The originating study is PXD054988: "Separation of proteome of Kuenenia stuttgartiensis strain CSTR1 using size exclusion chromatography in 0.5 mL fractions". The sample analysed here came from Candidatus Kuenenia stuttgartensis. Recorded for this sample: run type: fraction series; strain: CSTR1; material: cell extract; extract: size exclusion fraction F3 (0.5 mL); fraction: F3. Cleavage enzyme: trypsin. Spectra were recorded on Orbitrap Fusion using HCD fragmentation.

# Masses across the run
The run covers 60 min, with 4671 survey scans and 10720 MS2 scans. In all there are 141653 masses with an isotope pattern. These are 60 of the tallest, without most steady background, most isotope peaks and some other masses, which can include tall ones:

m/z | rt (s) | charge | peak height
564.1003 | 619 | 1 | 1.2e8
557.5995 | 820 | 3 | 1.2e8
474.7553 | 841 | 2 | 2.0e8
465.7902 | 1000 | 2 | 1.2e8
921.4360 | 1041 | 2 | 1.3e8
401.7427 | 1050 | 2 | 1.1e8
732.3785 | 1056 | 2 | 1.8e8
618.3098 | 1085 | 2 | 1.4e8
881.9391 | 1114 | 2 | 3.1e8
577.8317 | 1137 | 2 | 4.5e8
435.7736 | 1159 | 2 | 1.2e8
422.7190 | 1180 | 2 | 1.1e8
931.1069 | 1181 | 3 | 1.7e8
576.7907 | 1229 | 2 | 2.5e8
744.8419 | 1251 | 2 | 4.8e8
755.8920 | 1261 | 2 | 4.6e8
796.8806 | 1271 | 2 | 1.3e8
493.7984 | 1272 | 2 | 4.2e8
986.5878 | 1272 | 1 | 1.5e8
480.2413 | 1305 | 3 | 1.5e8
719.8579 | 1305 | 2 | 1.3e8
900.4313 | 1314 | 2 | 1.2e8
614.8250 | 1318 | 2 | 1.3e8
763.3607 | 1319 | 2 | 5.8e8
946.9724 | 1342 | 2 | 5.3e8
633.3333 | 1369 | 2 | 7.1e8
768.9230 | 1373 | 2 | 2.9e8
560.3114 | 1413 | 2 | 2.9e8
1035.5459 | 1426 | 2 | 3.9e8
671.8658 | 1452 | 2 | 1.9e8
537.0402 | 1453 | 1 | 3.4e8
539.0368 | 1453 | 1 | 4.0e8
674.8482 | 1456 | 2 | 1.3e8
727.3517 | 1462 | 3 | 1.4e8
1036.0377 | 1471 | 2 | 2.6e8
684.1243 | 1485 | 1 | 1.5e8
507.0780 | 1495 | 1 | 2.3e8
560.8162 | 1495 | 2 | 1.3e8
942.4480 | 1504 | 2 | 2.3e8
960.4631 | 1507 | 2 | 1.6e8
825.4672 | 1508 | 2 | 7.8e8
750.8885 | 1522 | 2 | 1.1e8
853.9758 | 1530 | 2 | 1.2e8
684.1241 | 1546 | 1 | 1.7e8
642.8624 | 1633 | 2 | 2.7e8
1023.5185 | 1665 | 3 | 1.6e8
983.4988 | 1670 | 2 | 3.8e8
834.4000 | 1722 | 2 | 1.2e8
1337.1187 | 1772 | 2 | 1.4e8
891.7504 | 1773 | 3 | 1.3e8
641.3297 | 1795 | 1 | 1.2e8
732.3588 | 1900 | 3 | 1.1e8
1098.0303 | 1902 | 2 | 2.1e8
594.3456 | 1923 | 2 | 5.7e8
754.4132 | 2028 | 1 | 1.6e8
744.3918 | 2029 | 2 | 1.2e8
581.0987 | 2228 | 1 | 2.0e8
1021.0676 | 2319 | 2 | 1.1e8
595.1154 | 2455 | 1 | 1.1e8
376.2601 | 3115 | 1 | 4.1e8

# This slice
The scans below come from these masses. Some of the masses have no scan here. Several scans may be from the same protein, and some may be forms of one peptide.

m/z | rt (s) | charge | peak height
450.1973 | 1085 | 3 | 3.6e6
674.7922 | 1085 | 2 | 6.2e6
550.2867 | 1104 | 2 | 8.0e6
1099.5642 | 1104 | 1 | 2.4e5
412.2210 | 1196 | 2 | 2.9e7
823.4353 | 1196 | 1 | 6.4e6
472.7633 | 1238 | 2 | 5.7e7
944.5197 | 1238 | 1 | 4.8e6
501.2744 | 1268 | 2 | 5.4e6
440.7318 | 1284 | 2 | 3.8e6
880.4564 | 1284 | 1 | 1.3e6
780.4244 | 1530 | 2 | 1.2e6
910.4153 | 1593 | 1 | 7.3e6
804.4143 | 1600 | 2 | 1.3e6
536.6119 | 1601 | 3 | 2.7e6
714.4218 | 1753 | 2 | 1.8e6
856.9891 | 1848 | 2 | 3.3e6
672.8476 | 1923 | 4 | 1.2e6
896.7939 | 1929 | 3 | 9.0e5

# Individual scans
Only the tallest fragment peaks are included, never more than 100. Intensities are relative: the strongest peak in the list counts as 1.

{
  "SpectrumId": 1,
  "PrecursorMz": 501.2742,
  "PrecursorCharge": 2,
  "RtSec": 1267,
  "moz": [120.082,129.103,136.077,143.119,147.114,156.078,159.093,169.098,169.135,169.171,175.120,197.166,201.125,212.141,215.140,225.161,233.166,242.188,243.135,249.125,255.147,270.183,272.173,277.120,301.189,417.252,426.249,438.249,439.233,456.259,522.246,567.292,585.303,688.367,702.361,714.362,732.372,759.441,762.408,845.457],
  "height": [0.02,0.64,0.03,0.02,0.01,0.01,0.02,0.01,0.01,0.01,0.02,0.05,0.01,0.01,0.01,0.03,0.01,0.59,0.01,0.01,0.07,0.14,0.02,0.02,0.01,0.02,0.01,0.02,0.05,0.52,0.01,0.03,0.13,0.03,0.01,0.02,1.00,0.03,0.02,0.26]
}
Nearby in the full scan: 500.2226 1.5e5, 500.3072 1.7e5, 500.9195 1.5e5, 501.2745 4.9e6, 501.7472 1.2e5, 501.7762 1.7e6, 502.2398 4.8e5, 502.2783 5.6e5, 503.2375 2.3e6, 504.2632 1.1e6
Top candidate: [Carbamidomethyl]-VLFEPSPR (prob. 85%) or something unlisted (prob. 15%)
Annotation: 120.082 F immonium | 129.103 a1 | 175.120 y1 | 242.188 a2 | 249.125 internal FE-CO | 255.147 y2-NH3 | 270.183 b2 | 272.173 y2 | 277.120 internal FE | 417.252 b3 | 438.249 y4-H2O | 439.233 y4-NH3 | 456.259 y4 | 567.292 y5-H2O | 585.303 y5 | 714.362 y6-H2O | 732.372 y6 | 845.457 y7

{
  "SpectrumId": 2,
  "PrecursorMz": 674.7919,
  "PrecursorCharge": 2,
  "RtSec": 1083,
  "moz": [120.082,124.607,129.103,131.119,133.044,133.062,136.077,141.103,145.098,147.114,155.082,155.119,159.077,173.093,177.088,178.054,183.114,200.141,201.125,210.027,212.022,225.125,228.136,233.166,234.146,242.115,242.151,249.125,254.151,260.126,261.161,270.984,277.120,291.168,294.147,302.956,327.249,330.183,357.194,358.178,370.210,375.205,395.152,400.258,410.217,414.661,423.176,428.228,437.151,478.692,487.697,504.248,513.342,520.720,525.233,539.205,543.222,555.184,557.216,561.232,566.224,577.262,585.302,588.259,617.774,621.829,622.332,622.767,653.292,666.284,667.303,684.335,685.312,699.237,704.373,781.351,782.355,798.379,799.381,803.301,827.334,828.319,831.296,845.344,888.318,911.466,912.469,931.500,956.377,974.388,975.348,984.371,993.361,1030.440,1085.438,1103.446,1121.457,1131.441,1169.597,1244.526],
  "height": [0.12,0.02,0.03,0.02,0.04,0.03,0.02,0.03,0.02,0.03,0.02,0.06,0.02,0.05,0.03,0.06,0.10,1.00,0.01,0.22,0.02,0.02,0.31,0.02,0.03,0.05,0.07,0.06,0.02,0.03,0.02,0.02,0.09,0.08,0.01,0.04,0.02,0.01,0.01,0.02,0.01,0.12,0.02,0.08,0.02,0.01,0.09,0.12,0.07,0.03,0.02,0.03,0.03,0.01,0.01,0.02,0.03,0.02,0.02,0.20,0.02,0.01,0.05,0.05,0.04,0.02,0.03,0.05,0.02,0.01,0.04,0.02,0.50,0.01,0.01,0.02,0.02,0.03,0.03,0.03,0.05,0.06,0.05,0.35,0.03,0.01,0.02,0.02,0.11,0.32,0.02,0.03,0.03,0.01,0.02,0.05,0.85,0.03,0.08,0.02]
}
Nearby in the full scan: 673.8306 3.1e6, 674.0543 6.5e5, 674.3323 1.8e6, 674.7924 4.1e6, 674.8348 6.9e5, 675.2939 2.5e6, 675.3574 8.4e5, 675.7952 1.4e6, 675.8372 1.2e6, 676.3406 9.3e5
Top candidate: NIFEC[Carbamidomethyl]PC[Carbamidomethyl]HGSK (prob. 99%)
Annotation: 120.082 F immonium | 129.103 y1-H2O | 133.044 C(cam) immonium | 147.114 y1 | 200.141 a2 | 228.136 b2 | 233.166 internal IF-CO | 234.146 y2 | 249.125 internal FE-CO | 261.161 internal IF | 277.120 internal FE | 291.168 y3 | 357.194 b3-H2O | 358.178 b3-NH3 | 375.205 b3 | 395.152 internal PC[Carbamidomethyl]H | 410.217 y4-H2O | 414.661 y7-NH3++ | 423.176 y7++ | 428.228 y4 | 437.151 internal FEC[Carbamidomethyl] | 478.692 y8-H2O++ | 487.697 y8++ | 504.248 b4 | 539.205 internal PC[Carbamidomethyl]HGS | 555.184 internal C[Carbamidomethyl]PC[Carbamidomethyl]H | 561.232 y9++ | 588.259 y5 | 617.774 y10++ | 666.284 parent-NH3++ | 667.303 y6-H2O | 685.312 y6 | 827.334 y7-H2O | 828.319 y7-NH3 | 845.344 y7 | 956.377 y8-H2O | 974.388 y8 | 1103.446 y9-H2O | 1121.457 y9

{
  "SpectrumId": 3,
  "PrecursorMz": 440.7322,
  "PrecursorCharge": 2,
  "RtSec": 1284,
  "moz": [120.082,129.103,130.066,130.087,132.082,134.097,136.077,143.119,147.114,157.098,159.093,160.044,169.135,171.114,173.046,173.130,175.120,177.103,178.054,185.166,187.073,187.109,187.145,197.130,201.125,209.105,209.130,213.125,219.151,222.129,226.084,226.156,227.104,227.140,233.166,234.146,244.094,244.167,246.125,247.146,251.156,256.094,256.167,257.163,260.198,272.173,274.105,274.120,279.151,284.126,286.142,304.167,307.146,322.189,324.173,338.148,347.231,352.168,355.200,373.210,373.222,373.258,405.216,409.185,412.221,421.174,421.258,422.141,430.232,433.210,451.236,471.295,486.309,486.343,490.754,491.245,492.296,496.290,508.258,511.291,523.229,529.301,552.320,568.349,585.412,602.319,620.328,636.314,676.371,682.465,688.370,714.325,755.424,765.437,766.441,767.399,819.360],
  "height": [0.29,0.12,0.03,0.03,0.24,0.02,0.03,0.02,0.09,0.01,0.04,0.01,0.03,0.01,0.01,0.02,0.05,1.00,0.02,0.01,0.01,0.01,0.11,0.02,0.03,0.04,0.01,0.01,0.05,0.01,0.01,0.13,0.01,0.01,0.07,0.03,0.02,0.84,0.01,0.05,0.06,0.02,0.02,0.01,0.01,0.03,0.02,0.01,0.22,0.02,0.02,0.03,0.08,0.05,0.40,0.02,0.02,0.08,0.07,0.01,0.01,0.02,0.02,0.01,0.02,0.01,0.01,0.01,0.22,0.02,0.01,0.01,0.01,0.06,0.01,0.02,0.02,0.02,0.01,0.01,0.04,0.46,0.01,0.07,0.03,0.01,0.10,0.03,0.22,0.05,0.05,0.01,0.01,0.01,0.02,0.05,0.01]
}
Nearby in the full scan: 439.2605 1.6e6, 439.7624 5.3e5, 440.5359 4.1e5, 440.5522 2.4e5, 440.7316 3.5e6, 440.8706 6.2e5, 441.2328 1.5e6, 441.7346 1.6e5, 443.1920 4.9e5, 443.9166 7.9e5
Top candidate: [Carbamidomethyl]-FFVGEPK (prob. 90%)
Annotation: 120.082 F immonium | 129.103 y1-H2O | 130.087 y1-NH3 | 147.114 y1 | 157.098 internal VG | 177.103 a1 | 187.073 internal GE | 219.151 internal FV-CO | 226.156 y2-H2O | 227.104 internal EP | 227.140 y2-NH3 | 244.167 y2 | 247.146 internal FV | 284.126 internal GEP | 286.142 internal VGE | 304.167 internal FVG | 324.173 a2 | 352.168 b2 | 355.200 y3-H2O | 373.210 y3 | 412.221 y4-H2O | 430.232 y4 | 433.210 internal FVGE | 451.236 b3 | 508.258 b4 | 511.291 y5-H2O | 529.301 y5 | 676.371 y6

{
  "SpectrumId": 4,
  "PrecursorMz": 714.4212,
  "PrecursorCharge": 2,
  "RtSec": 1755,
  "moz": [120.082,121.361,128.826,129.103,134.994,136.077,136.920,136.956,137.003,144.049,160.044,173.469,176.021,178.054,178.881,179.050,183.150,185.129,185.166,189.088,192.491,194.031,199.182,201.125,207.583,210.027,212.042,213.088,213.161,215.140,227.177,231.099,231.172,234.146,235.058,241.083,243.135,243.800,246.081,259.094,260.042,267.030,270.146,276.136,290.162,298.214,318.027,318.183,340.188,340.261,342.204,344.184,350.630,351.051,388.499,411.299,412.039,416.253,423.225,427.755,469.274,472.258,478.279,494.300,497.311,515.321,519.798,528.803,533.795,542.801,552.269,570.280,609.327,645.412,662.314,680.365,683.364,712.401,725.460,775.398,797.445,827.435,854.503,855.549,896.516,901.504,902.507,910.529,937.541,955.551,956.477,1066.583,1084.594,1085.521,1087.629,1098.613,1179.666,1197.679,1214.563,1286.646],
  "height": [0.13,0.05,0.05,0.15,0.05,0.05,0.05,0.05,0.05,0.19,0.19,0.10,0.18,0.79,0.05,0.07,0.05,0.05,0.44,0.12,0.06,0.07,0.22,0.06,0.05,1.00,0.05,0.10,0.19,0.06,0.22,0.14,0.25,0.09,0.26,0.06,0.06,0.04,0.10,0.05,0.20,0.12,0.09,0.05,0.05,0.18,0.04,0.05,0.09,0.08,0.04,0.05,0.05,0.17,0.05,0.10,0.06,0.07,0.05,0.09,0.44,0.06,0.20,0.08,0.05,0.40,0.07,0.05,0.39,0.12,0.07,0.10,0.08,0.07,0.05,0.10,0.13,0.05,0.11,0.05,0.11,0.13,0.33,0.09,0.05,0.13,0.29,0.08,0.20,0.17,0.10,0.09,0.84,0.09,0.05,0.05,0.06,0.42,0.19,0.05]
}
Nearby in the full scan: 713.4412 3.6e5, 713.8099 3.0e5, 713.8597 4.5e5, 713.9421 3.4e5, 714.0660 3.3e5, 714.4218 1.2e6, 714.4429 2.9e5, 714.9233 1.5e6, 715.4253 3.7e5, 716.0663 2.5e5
Top candidate: TSVKVPLETELIV (prob. 99%)
Annotation: 189.088 b2 | 213.161 y2-H2O | 231.172 y2 | 270.146 b3-H2O | 340.188 internal PLE | 344.184 internal LET | 416.253 b4 | 427.755 b8++ | 469.274 b9-H2O++ | 478.279 b9++ | 497.311 b5-H2O | 515.321 b5 | 533.795 b10-H2O++ | 542.801 b10++ | 570.280 internal PLETE | 683.364 internal PLETEL | 725.460 b7 | 854.503 b8 | 937.541 b9-H2O | 955.551 b9 | 1066.583 b10-H2O | 1084.594 b10 | 1179.666 b11-H2O | 1197.679 b11

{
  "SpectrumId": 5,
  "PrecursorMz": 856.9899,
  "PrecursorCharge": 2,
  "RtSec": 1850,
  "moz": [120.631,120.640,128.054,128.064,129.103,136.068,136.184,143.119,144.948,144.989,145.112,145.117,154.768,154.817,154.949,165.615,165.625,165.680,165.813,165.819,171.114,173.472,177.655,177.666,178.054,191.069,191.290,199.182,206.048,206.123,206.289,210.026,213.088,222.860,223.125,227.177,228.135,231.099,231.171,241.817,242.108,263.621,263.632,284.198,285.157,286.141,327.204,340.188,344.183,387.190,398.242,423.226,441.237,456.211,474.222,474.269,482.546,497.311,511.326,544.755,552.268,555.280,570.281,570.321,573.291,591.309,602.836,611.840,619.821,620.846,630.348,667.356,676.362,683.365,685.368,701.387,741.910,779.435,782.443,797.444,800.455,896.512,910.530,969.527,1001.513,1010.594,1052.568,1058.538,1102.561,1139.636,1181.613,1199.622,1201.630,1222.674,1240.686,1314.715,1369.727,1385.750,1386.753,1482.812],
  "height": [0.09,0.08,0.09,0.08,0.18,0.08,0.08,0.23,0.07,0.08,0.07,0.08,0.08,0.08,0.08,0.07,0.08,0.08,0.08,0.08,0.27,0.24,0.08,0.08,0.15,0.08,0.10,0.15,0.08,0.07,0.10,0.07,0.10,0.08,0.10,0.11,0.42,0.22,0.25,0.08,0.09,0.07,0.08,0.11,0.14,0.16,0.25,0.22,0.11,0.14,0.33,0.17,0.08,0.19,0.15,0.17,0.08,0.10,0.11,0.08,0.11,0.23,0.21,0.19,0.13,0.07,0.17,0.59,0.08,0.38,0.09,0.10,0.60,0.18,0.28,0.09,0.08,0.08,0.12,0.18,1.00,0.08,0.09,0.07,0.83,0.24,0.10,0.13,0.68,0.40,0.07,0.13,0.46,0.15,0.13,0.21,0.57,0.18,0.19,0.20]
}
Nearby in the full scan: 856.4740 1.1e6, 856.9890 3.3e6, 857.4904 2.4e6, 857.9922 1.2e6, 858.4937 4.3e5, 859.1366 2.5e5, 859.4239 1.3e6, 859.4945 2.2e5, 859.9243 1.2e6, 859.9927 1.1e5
Relative to scan 4, the neutral mass is about 285.14 Da heavier. The peaks in common include scan 4's y2. Shifted by that mass: that scan's b2 to 474.222 (b5 here), b4 to 701.387 (b7 here), b5 to 800.455 (b8 here), b7 to 1010.594 (b10 here), b8 to 1139.636 (b11 here).
Top candidate: AVDTSVKVPLETELIV (prob. 99%)
Annotation: 143.119 a2 | 171.114 b2 | 199.182 internal LI-CO | 213.088 internal ET-H2O | 227.177 internal LI | 231.099 internal ET | 231.171 y2 | 286.141 b3 | 340.188 internal PLE | 344.183 internal LET | 387.190 b4 | 441.237 internal PLET | 456.211 b5-H2O | 474.222 b5 | 555.280 b6-H2O | 570.281 internal PLETE | 570.321 b11++ | 573.291 b6 | 611.840 b12-H2O++ | 620.846 b12++ | 676.362 b13-H2O++ | 683.365 internal PLETEL | 685.368 b13++ | 701.387 b7 | 741.910 b14++ | 782.443 b8-H2O | 800.455 b8 | 1010.594 b10 | 1139.636 b11 | 1222.674 b12-H2O | 1240.686 b12 | 1369.727 b13 | 1482.812 b14

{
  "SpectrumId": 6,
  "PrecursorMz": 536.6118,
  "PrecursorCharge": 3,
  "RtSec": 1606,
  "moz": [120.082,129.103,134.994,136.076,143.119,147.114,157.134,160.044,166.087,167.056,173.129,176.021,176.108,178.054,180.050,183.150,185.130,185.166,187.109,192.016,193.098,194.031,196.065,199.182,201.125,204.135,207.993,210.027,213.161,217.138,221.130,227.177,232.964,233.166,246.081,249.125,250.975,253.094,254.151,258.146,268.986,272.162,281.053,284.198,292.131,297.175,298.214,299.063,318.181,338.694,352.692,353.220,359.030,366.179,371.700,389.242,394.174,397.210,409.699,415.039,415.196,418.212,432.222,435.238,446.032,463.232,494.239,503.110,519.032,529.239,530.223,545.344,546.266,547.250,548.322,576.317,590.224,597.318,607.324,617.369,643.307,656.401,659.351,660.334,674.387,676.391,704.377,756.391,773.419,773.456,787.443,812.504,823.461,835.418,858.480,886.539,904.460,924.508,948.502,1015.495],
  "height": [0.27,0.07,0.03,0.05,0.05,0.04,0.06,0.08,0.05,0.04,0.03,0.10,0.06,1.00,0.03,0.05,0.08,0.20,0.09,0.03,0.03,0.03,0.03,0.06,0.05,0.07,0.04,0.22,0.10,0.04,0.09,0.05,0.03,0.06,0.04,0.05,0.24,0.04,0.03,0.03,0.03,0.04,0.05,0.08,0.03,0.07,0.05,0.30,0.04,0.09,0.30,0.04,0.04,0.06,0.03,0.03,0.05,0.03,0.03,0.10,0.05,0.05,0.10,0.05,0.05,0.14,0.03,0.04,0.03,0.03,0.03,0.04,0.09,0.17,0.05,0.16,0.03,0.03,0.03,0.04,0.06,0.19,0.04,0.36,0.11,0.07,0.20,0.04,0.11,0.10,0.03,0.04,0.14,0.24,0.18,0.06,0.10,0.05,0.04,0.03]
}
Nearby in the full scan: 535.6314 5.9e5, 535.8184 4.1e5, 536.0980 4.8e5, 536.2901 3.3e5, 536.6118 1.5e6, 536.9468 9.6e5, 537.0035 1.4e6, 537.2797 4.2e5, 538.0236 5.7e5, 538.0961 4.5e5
Top candidate: PLDHLQMILDNNGK (prob. 99%)
Annotation: 129.103 y1-H2O | 147.114 y1 | 183.150 a2 | 187.109 y2-NH3 | 204.135 y2 | 318.181 y3 | 352.692 b6++ | 366.179 internal LDH | 409.699 b7-NH3++ | 415.196 y4-NH3 | 418.212 b7++ | 432.222 y4 | 435.238 a4 | 463.232 b4 | 494.239 internal DHLQ | 529.239 y5-H2O | 530.223 y5-NH3 | 547.250 y5 | 548.322 a5 | 576.317 b5 | 643.307 y6-NH3 | 660.334 y6 | 704.377 b6 | 756.391 y7-NH3 | 773.419 y7 | 835.418 b7 | 904.460 y8 | 948.502 b8 | 1015.495 y9-NH3

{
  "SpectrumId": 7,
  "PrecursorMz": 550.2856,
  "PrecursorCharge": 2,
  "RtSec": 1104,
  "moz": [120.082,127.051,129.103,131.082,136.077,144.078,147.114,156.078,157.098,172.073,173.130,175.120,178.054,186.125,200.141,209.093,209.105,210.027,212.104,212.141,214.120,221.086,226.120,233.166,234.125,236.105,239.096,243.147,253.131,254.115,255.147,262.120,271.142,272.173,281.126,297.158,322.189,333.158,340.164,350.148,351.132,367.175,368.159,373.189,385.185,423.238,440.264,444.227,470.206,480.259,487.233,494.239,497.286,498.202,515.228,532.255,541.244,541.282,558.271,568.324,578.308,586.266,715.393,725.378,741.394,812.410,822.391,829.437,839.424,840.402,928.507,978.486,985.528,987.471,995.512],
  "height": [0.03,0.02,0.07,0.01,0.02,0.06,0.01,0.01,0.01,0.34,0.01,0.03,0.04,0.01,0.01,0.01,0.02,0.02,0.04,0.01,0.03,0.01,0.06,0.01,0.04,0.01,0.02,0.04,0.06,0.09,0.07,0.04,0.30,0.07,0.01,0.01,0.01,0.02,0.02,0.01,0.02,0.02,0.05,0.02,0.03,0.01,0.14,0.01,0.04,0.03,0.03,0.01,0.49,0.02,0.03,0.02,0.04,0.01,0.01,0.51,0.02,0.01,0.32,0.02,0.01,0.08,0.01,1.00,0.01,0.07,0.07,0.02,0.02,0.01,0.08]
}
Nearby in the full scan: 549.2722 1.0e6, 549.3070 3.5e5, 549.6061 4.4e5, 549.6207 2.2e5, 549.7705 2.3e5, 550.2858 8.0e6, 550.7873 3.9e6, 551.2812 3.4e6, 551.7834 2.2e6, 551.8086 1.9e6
Top candidate: NGVNFAGPAPR (prob. 99%)
Annotation: 120.082 F immonium | 129.103 internal GV-CO | 144.078 a2 | 157.098 internal GV | 172.073 b2 | 175.120 y1 | 186.125 internal VN-CO | 214.120 internal VN | 226.120 internal AGP | 234.125 internal NF-CO | 243.147 a3 | 253.131 b3-H2O | 254.115 b3-NH3 | 255.147 y2-NH3 | 262.120 internal NF | 271.142 b3 | 272.173 y2 | 297.158 internal AGPA | 333.158 internal NFA | 367.175 b4-H2O | 368.159 b4-NH3 | 373.189 internal FAGP | 385.185 b4 | 423.238 y4-NH3 | 440.264 y4 | 480.259 y5-NH3 | 497.286 y5 | 515.228 b5-NH3 | 532.255 b5 | 541.282 parent-H2O++ | 568.324 y6 | 586.266 b6-NH3 | 715.393 y7 | 812.410 y8-NH3 | 829.437 y8 | 928.507 y9 | 985.528 y10

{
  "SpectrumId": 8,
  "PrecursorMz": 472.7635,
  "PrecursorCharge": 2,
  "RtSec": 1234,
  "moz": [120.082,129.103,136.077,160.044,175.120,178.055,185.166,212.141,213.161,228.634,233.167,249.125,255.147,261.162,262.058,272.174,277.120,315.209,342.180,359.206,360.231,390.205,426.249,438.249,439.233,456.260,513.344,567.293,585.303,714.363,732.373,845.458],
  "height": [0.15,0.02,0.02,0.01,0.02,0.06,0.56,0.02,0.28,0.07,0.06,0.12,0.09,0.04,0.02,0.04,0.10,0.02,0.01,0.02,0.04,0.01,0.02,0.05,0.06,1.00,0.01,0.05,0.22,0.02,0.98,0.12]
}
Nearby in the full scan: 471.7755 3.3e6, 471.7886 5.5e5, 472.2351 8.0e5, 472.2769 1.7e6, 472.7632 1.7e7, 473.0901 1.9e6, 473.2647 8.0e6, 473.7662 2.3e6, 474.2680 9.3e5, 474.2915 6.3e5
Relative to scan 1, this peptide measures about 57.02 Da lighter. Recurring here: that scan's y1, y2, y4, y5, y6 and y7. Shifted by that mass: that scan's b2 to 213.161, b3 to 360.231.
Top candidate: VLFEPSPR (prob. 99%)
Annotation: 120.082 F immonium | 175.120 y1 | 185.166 a2 | 213.161 b2 | 228.634 y4++ | 233.167 internal LF-CO | 249.125 internal FE-CO | 255.147 y2-NH3 | 261.162 internal LF | 272.174 y2 | 277.120 internal FE | 342.180 y3-NH3 | 359.206 y3 | 360.231 b3 | 390.205 internal LFE | 438.249 y4-H2O | 439.233 y4-NH3 | 456.260 y4 | 567.293 y5-H2O | 585.303 y5 | 714.363 y6-H2O | 732.373 y6 | 845.458 y7

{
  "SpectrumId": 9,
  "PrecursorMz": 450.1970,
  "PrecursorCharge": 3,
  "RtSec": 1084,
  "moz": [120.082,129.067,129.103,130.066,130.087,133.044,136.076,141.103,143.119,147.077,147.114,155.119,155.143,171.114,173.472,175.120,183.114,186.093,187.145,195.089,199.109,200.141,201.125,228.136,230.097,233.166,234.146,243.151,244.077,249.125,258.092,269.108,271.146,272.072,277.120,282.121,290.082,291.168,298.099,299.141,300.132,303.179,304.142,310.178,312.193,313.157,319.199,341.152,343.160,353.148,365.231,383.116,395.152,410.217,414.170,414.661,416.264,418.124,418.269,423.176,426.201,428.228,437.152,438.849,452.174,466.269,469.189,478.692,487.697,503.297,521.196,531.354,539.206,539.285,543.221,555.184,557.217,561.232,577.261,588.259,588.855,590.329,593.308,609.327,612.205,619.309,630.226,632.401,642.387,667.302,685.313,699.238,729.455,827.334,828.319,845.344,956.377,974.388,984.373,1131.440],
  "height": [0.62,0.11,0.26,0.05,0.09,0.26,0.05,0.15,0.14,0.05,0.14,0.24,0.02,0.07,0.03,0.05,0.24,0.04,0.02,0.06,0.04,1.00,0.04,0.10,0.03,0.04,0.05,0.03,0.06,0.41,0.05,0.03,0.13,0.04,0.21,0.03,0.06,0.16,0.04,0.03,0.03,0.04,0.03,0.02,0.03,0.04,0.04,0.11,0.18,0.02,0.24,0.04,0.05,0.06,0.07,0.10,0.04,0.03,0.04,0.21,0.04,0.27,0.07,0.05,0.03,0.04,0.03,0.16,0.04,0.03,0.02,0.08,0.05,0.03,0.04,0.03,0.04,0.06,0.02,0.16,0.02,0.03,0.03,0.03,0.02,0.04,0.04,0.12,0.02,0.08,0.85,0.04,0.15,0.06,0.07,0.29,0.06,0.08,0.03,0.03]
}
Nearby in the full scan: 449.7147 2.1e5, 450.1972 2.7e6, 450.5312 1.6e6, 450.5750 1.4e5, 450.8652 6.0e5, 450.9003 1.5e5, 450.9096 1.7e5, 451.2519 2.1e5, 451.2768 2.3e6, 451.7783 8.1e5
Same neutral mass as scan 2, in a different charge state and at about the same time. Recurring here: that scan's y4, y5, y6, y7, y7++, y8, y8++ and y9++.
Top candidate: NIFEC[Carbamidomethyl]PC[Carbamidomethyl]HGSK (prob. 99%)
Annotation: 120.082 F immonium | 129.103 y1-H2O | 130.087 y1-NH3 | 133.044 C(cam) immonium | 147.114 y1 | 195.089 internal HG | 200.141 a2 | 228.136 b2 | 230.097 internal C[Carbamidomethyl]P-CO | 234.146 y2 | 249.125 internal FE-CO | 258.092 internal C[Carbamidomethyl]P | 272.072 internal EC[Carbamidomethyl]-H2O | 277.120 internal FE | 282.121 internal HGS | 290.082 internal EC[Carbamidomethyl] | 291.168 y3 | 298.099 internal C[Carbamidomethyl]H | 343.160 y6++ | 395.152 internal PC[Carbamidomethyl]H | 410.217 y4-H2O | 414.170 y7-H2O++ | 414.661 y7-NH3++ | 418.124 internal C[Carbamidomethyl]PC[Carbamidomethyl] | 423.176 y7++ | 428.228 y4 | 437.152 internal FEC[Carbamidomethyl] | 452.174 internal PC[Carbamidomethyl]HG | 478.692 y8-H2O++ | 487.697 y8++ | 539.206 internal PC[Carbamidomethyl]HGS | 555.184 internal C[Carbamidomethyl]PC[Carbamidomethyl]H | 561.232 y9++ | 588.259 y5 | 667.302 y6-H2O | 685.313 y6 | 827.334 y7-H2O | 828.319 y7-NH3 | 845.344 y7 | 956.377 y8-H2O | 974.388 y8

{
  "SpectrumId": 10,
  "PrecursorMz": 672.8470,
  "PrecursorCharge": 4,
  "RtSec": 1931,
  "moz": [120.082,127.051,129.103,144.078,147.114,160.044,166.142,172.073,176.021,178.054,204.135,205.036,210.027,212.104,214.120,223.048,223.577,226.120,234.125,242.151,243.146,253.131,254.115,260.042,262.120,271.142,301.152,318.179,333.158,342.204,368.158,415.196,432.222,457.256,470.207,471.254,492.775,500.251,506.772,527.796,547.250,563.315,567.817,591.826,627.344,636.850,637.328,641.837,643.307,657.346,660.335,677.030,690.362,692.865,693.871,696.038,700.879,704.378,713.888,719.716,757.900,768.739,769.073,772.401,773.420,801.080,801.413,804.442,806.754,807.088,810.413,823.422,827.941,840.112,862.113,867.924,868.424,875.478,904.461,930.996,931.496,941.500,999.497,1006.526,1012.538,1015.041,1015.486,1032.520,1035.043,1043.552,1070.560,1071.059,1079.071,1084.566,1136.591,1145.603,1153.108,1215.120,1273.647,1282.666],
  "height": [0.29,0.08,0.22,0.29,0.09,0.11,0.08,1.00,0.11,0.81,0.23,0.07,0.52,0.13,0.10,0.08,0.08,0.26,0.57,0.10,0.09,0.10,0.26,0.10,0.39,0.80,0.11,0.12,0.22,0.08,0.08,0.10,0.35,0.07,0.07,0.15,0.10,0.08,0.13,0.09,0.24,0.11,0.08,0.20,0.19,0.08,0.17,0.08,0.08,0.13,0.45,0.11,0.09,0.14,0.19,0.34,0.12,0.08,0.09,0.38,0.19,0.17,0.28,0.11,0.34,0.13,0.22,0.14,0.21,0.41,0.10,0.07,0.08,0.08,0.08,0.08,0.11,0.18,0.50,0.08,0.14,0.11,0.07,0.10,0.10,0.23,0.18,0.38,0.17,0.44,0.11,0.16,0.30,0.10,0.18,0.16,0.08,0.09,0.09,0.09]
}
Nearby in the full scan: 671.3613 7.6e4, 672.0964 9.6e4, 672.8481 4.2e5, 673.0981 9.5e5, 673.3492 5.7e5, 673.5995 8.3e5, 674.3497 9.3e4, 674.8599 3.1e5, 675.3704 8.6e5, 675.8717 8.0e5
Relative to scan 6, the neutral mass is about 1080.55 Da heavier. Shared peaks include scan 6's y1, y2, y3, y4, y5, y6, y7 and y8.
Top candidate: NGVNFAGPAPRPLDHLQMILDNNGK (prob. 99%)
Annotation: 120.082 F immonium | 129.103 y1-H2O | 144.078 a2 | 147.114 y1 | 172.073 b2 | 204.135 y2 | 214.120 internal VN | 226.120 internal AGP | 234.125 internal NF-CO | 242.151 internal LQ | 243.146 a3 | 253.131 b3-H2O | 254.115 b3-NH3 | 262.120 internal NF | 271.142 b3 | 301.152 y3-NH3 | 318.179 y3 | 333.158 internal NFA | 342.204 internal ILD | 368.158 b4-NH3 | 415.196 y4-NH3 | 432.222 y4 | 547.250 y5 | 641.837 y11++ | 643.307 y6-NH3 | 660.335 y6 | 696.038 y19+++ | 704.378 internal PLDHLQ | 719.716 y20+++ | 768.739 y21+++ | 769.073 y21+++ 13C | 772.401 b15++ | 773.420 y7 | 806.754 y22+++ | 807.088 y22+++ 13C | 904.461 y8 | 930.996 y16++ | 931.496 y16++ 13C | 1006.526 b19-NH3++ | 1015.486 y9-NH3 | 1032.520 y9 | 1035.043 y19-NH3++ | 1043.552 y19++ | 1070.560 y20-NH3++ | 1071.059 y20-NH3++ 13C | 1079.071 y20++ | 1145.603 y10 | 1282.666 y11

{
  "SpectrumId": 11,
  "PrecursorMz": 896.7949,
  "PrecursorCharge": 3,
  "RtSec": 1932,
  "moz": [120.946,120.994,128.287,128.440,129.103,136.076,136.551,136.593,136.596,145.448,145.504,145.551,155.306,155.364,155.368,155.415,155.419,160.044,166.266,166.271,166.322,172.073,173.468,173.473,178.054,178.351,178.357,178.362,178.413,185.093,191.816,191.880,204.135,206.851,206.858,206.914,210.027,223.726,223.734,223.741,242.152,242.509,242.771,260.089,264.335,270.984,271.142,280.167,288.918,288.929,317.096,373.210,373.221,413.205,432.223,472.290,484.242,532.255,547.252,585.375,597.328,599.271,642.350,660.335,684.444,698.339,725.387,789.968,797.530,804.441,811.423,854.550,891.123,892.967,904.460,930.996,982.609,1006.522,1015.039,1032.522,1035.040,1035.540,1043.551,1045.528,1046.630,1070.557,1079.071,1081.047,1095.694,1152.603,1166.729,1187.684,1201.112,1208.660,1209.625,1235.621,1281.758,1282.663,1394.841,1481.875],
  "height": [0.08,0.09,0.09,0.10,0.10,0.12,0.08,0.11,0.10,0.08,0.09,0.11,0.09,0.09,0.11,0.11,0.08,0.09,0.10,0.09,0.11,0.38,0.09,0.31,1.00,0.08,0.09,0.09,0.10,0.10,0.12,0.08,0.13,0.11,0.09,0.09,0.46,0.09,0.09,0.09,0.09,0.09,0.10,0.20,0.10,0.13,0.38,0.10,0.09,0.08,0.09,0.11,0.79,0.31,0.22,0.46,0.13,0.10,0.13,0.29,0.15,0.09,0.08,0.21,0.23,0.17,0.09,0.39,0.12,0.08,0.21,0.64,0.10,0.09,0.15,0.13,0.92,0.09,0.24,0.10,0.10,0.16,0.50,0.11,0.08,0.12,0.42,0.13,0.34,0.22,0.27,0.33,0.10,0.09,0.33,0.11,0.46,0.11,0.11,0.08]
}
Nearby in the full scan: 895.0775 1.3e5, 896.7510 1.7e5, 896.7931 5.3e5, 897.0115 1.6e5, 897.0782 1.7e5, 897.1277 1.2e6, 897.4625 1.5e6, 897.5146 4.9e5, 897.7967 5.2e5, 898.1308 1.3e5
The same neutral mass as scan 10, at another charge and at about the same time. Recurring here: that scan's y5, y6, y8, y9, y11, y16++, y19++ and y20++.
Top candidate: NGVNFAGPAPRPLDHLQMILDNNGK (prob. 99%)
Annotation: 129.103 y1-H2O | 172.073 b2 | 204.135 y2 | 271.142 b3 | 432.223 y4 | 532.255 b5 | 547.252 y5 | 660.335 y6 | 891.123 parent-NH3+++ | 892.967 b17++ | 904.460 y8 | 930.996 y16++ | 1006.522 b19-NH3++ | 1015.039 b19++ | 1032.522 y9 | 1035.040 y19-NH3++ | 1035.540 y19-NH3++ 13C | 1043.551 y19++ | 1070.557 y20-NH3++ | 1079.071 y20++ | 1152.603 y21++ | 1201.112 y22-NH3++ | 1209.625 y22++ | 1282.663 y11
Probably mixed in: VDPSLDAIQGLVIVPTR/2 at m/z 897.01, with 373.221 y3 | 472.290 y4 | 585.375 y5 | 684.444 y6 | 698.339 b7 | 797.530 y7 | 811.423 b8 | 854.550 y8 | 982.609 y9 | 1095.694 y10 | 1166.729 y11 | 1208.660 b12 | 1281.758 y12 | 1394.841 y13 | 1481.875 y14

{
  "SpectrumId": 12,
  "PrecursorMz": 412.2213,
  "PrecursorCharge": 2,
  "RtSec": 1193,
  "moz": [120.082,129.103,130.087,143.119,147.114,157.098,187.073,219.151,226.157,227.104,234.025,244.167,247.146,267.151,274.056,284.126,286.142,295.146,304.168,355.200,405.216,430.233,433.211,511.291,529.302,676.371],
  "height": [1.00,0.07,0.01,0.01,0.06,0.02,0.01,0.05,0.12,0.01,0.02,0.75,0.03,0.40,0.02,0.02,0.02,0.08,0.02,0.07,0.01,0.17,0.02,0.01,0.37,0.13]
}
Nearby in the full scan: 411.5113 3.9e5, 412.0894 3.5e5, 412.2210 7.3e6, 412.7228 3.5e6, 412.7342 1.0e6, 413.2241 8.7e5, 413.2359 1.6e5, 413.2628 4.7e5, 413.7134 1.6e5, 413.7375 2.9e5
Against scan 3, the neutral mass is about 57.02 Da lighter. Shared peaks include that scan's y1, y2, y4, y5 and y6. Shifted by that mass: that scan's b2 to 295.146.
Top candidate: FFVGEPK (prob. 99%)
Annotation: 120.082 F immonium | 129.103 y1-H2O | 130.087 y1-NH3 | 147.114 y1 | 157.098 internal VG | 187.073 internal GE | 219.151 internal FV-CO | 226.157 y2-H2O | 227.104 internal EP | 244.167 y2 | 247.146 internal FV | 267.151 a2 | 284.126 internal GEP | 286.142 internal VGE | 295.146 b2 | 304.168 internal FVG | 355.200 y3-H2O | 430.233 y4 | 433.211 internal FVGE | 511.291 y5-H2O | 529.302 y5 | 676.371 y6

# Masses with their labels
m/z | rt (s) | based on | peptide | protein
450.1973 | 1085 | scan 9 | NIFEC[Carbamidomethyl]PC[Carbamidomethyl]HGSK | qcrB
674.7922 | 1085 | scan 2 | NIFEC[Carbamidomethyl]PC[Carbamidomethyl]HGSK | qcrB
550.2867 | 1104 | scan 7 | NGVNFAGPAPR | qcrB
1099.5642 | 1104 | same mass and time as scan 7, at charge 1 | NGVNFAGPAPR | qcrB
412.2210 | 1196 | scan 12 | FFVGEPK | qcrB
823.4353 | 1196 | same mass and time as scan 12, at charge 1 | FFVGEPK | qcrB
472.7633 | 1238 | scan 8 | VLFEPSPR | qcrB
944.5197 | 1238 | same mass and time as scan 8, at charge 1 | VLFEPSPR | qcrB
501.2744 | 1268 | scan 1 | [Carbamidomethyl]-VLFEPSPR | qcrB
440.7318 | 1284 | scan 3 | [Carbamidomethyl]-FFVGEPK | qcrB
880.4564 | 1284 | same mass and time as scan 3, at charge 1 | [Carbamidomethyl]-FFVGEPK | qcrB
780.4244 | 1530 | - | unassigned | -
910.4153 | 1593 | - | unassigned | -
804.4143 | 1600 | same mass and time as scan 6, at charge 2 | PLDHLQMILDNNGK | qcrB
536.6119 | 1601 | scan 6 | PLDHLQMILDNNGK | qcrB
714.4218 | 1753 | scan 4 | TSVKVPLETELIV | qcrB
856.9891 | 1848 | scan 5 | AVDTSVKVPLETELIV | qcrB
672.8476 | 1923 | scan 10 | NGVNFAGPAPRPLDHLQMILDNNGK | qcrB
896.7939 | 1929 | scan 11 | NGVNFAGPAPRPLDHLQMILDNNGK | qcrB

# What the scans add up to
- Scans 1, 2, 3, 4, 5, 6, 7, 8, 9, 10, 11 and 12: 8 peptides of Similar to the Rieske Protein II of bc1 complex (qcrB, Q1Q5P2, Kuenenia stuttgartiensis). These scans cover residues 59-73, 118-128, 132-156 and 158-173 of its 173 residues.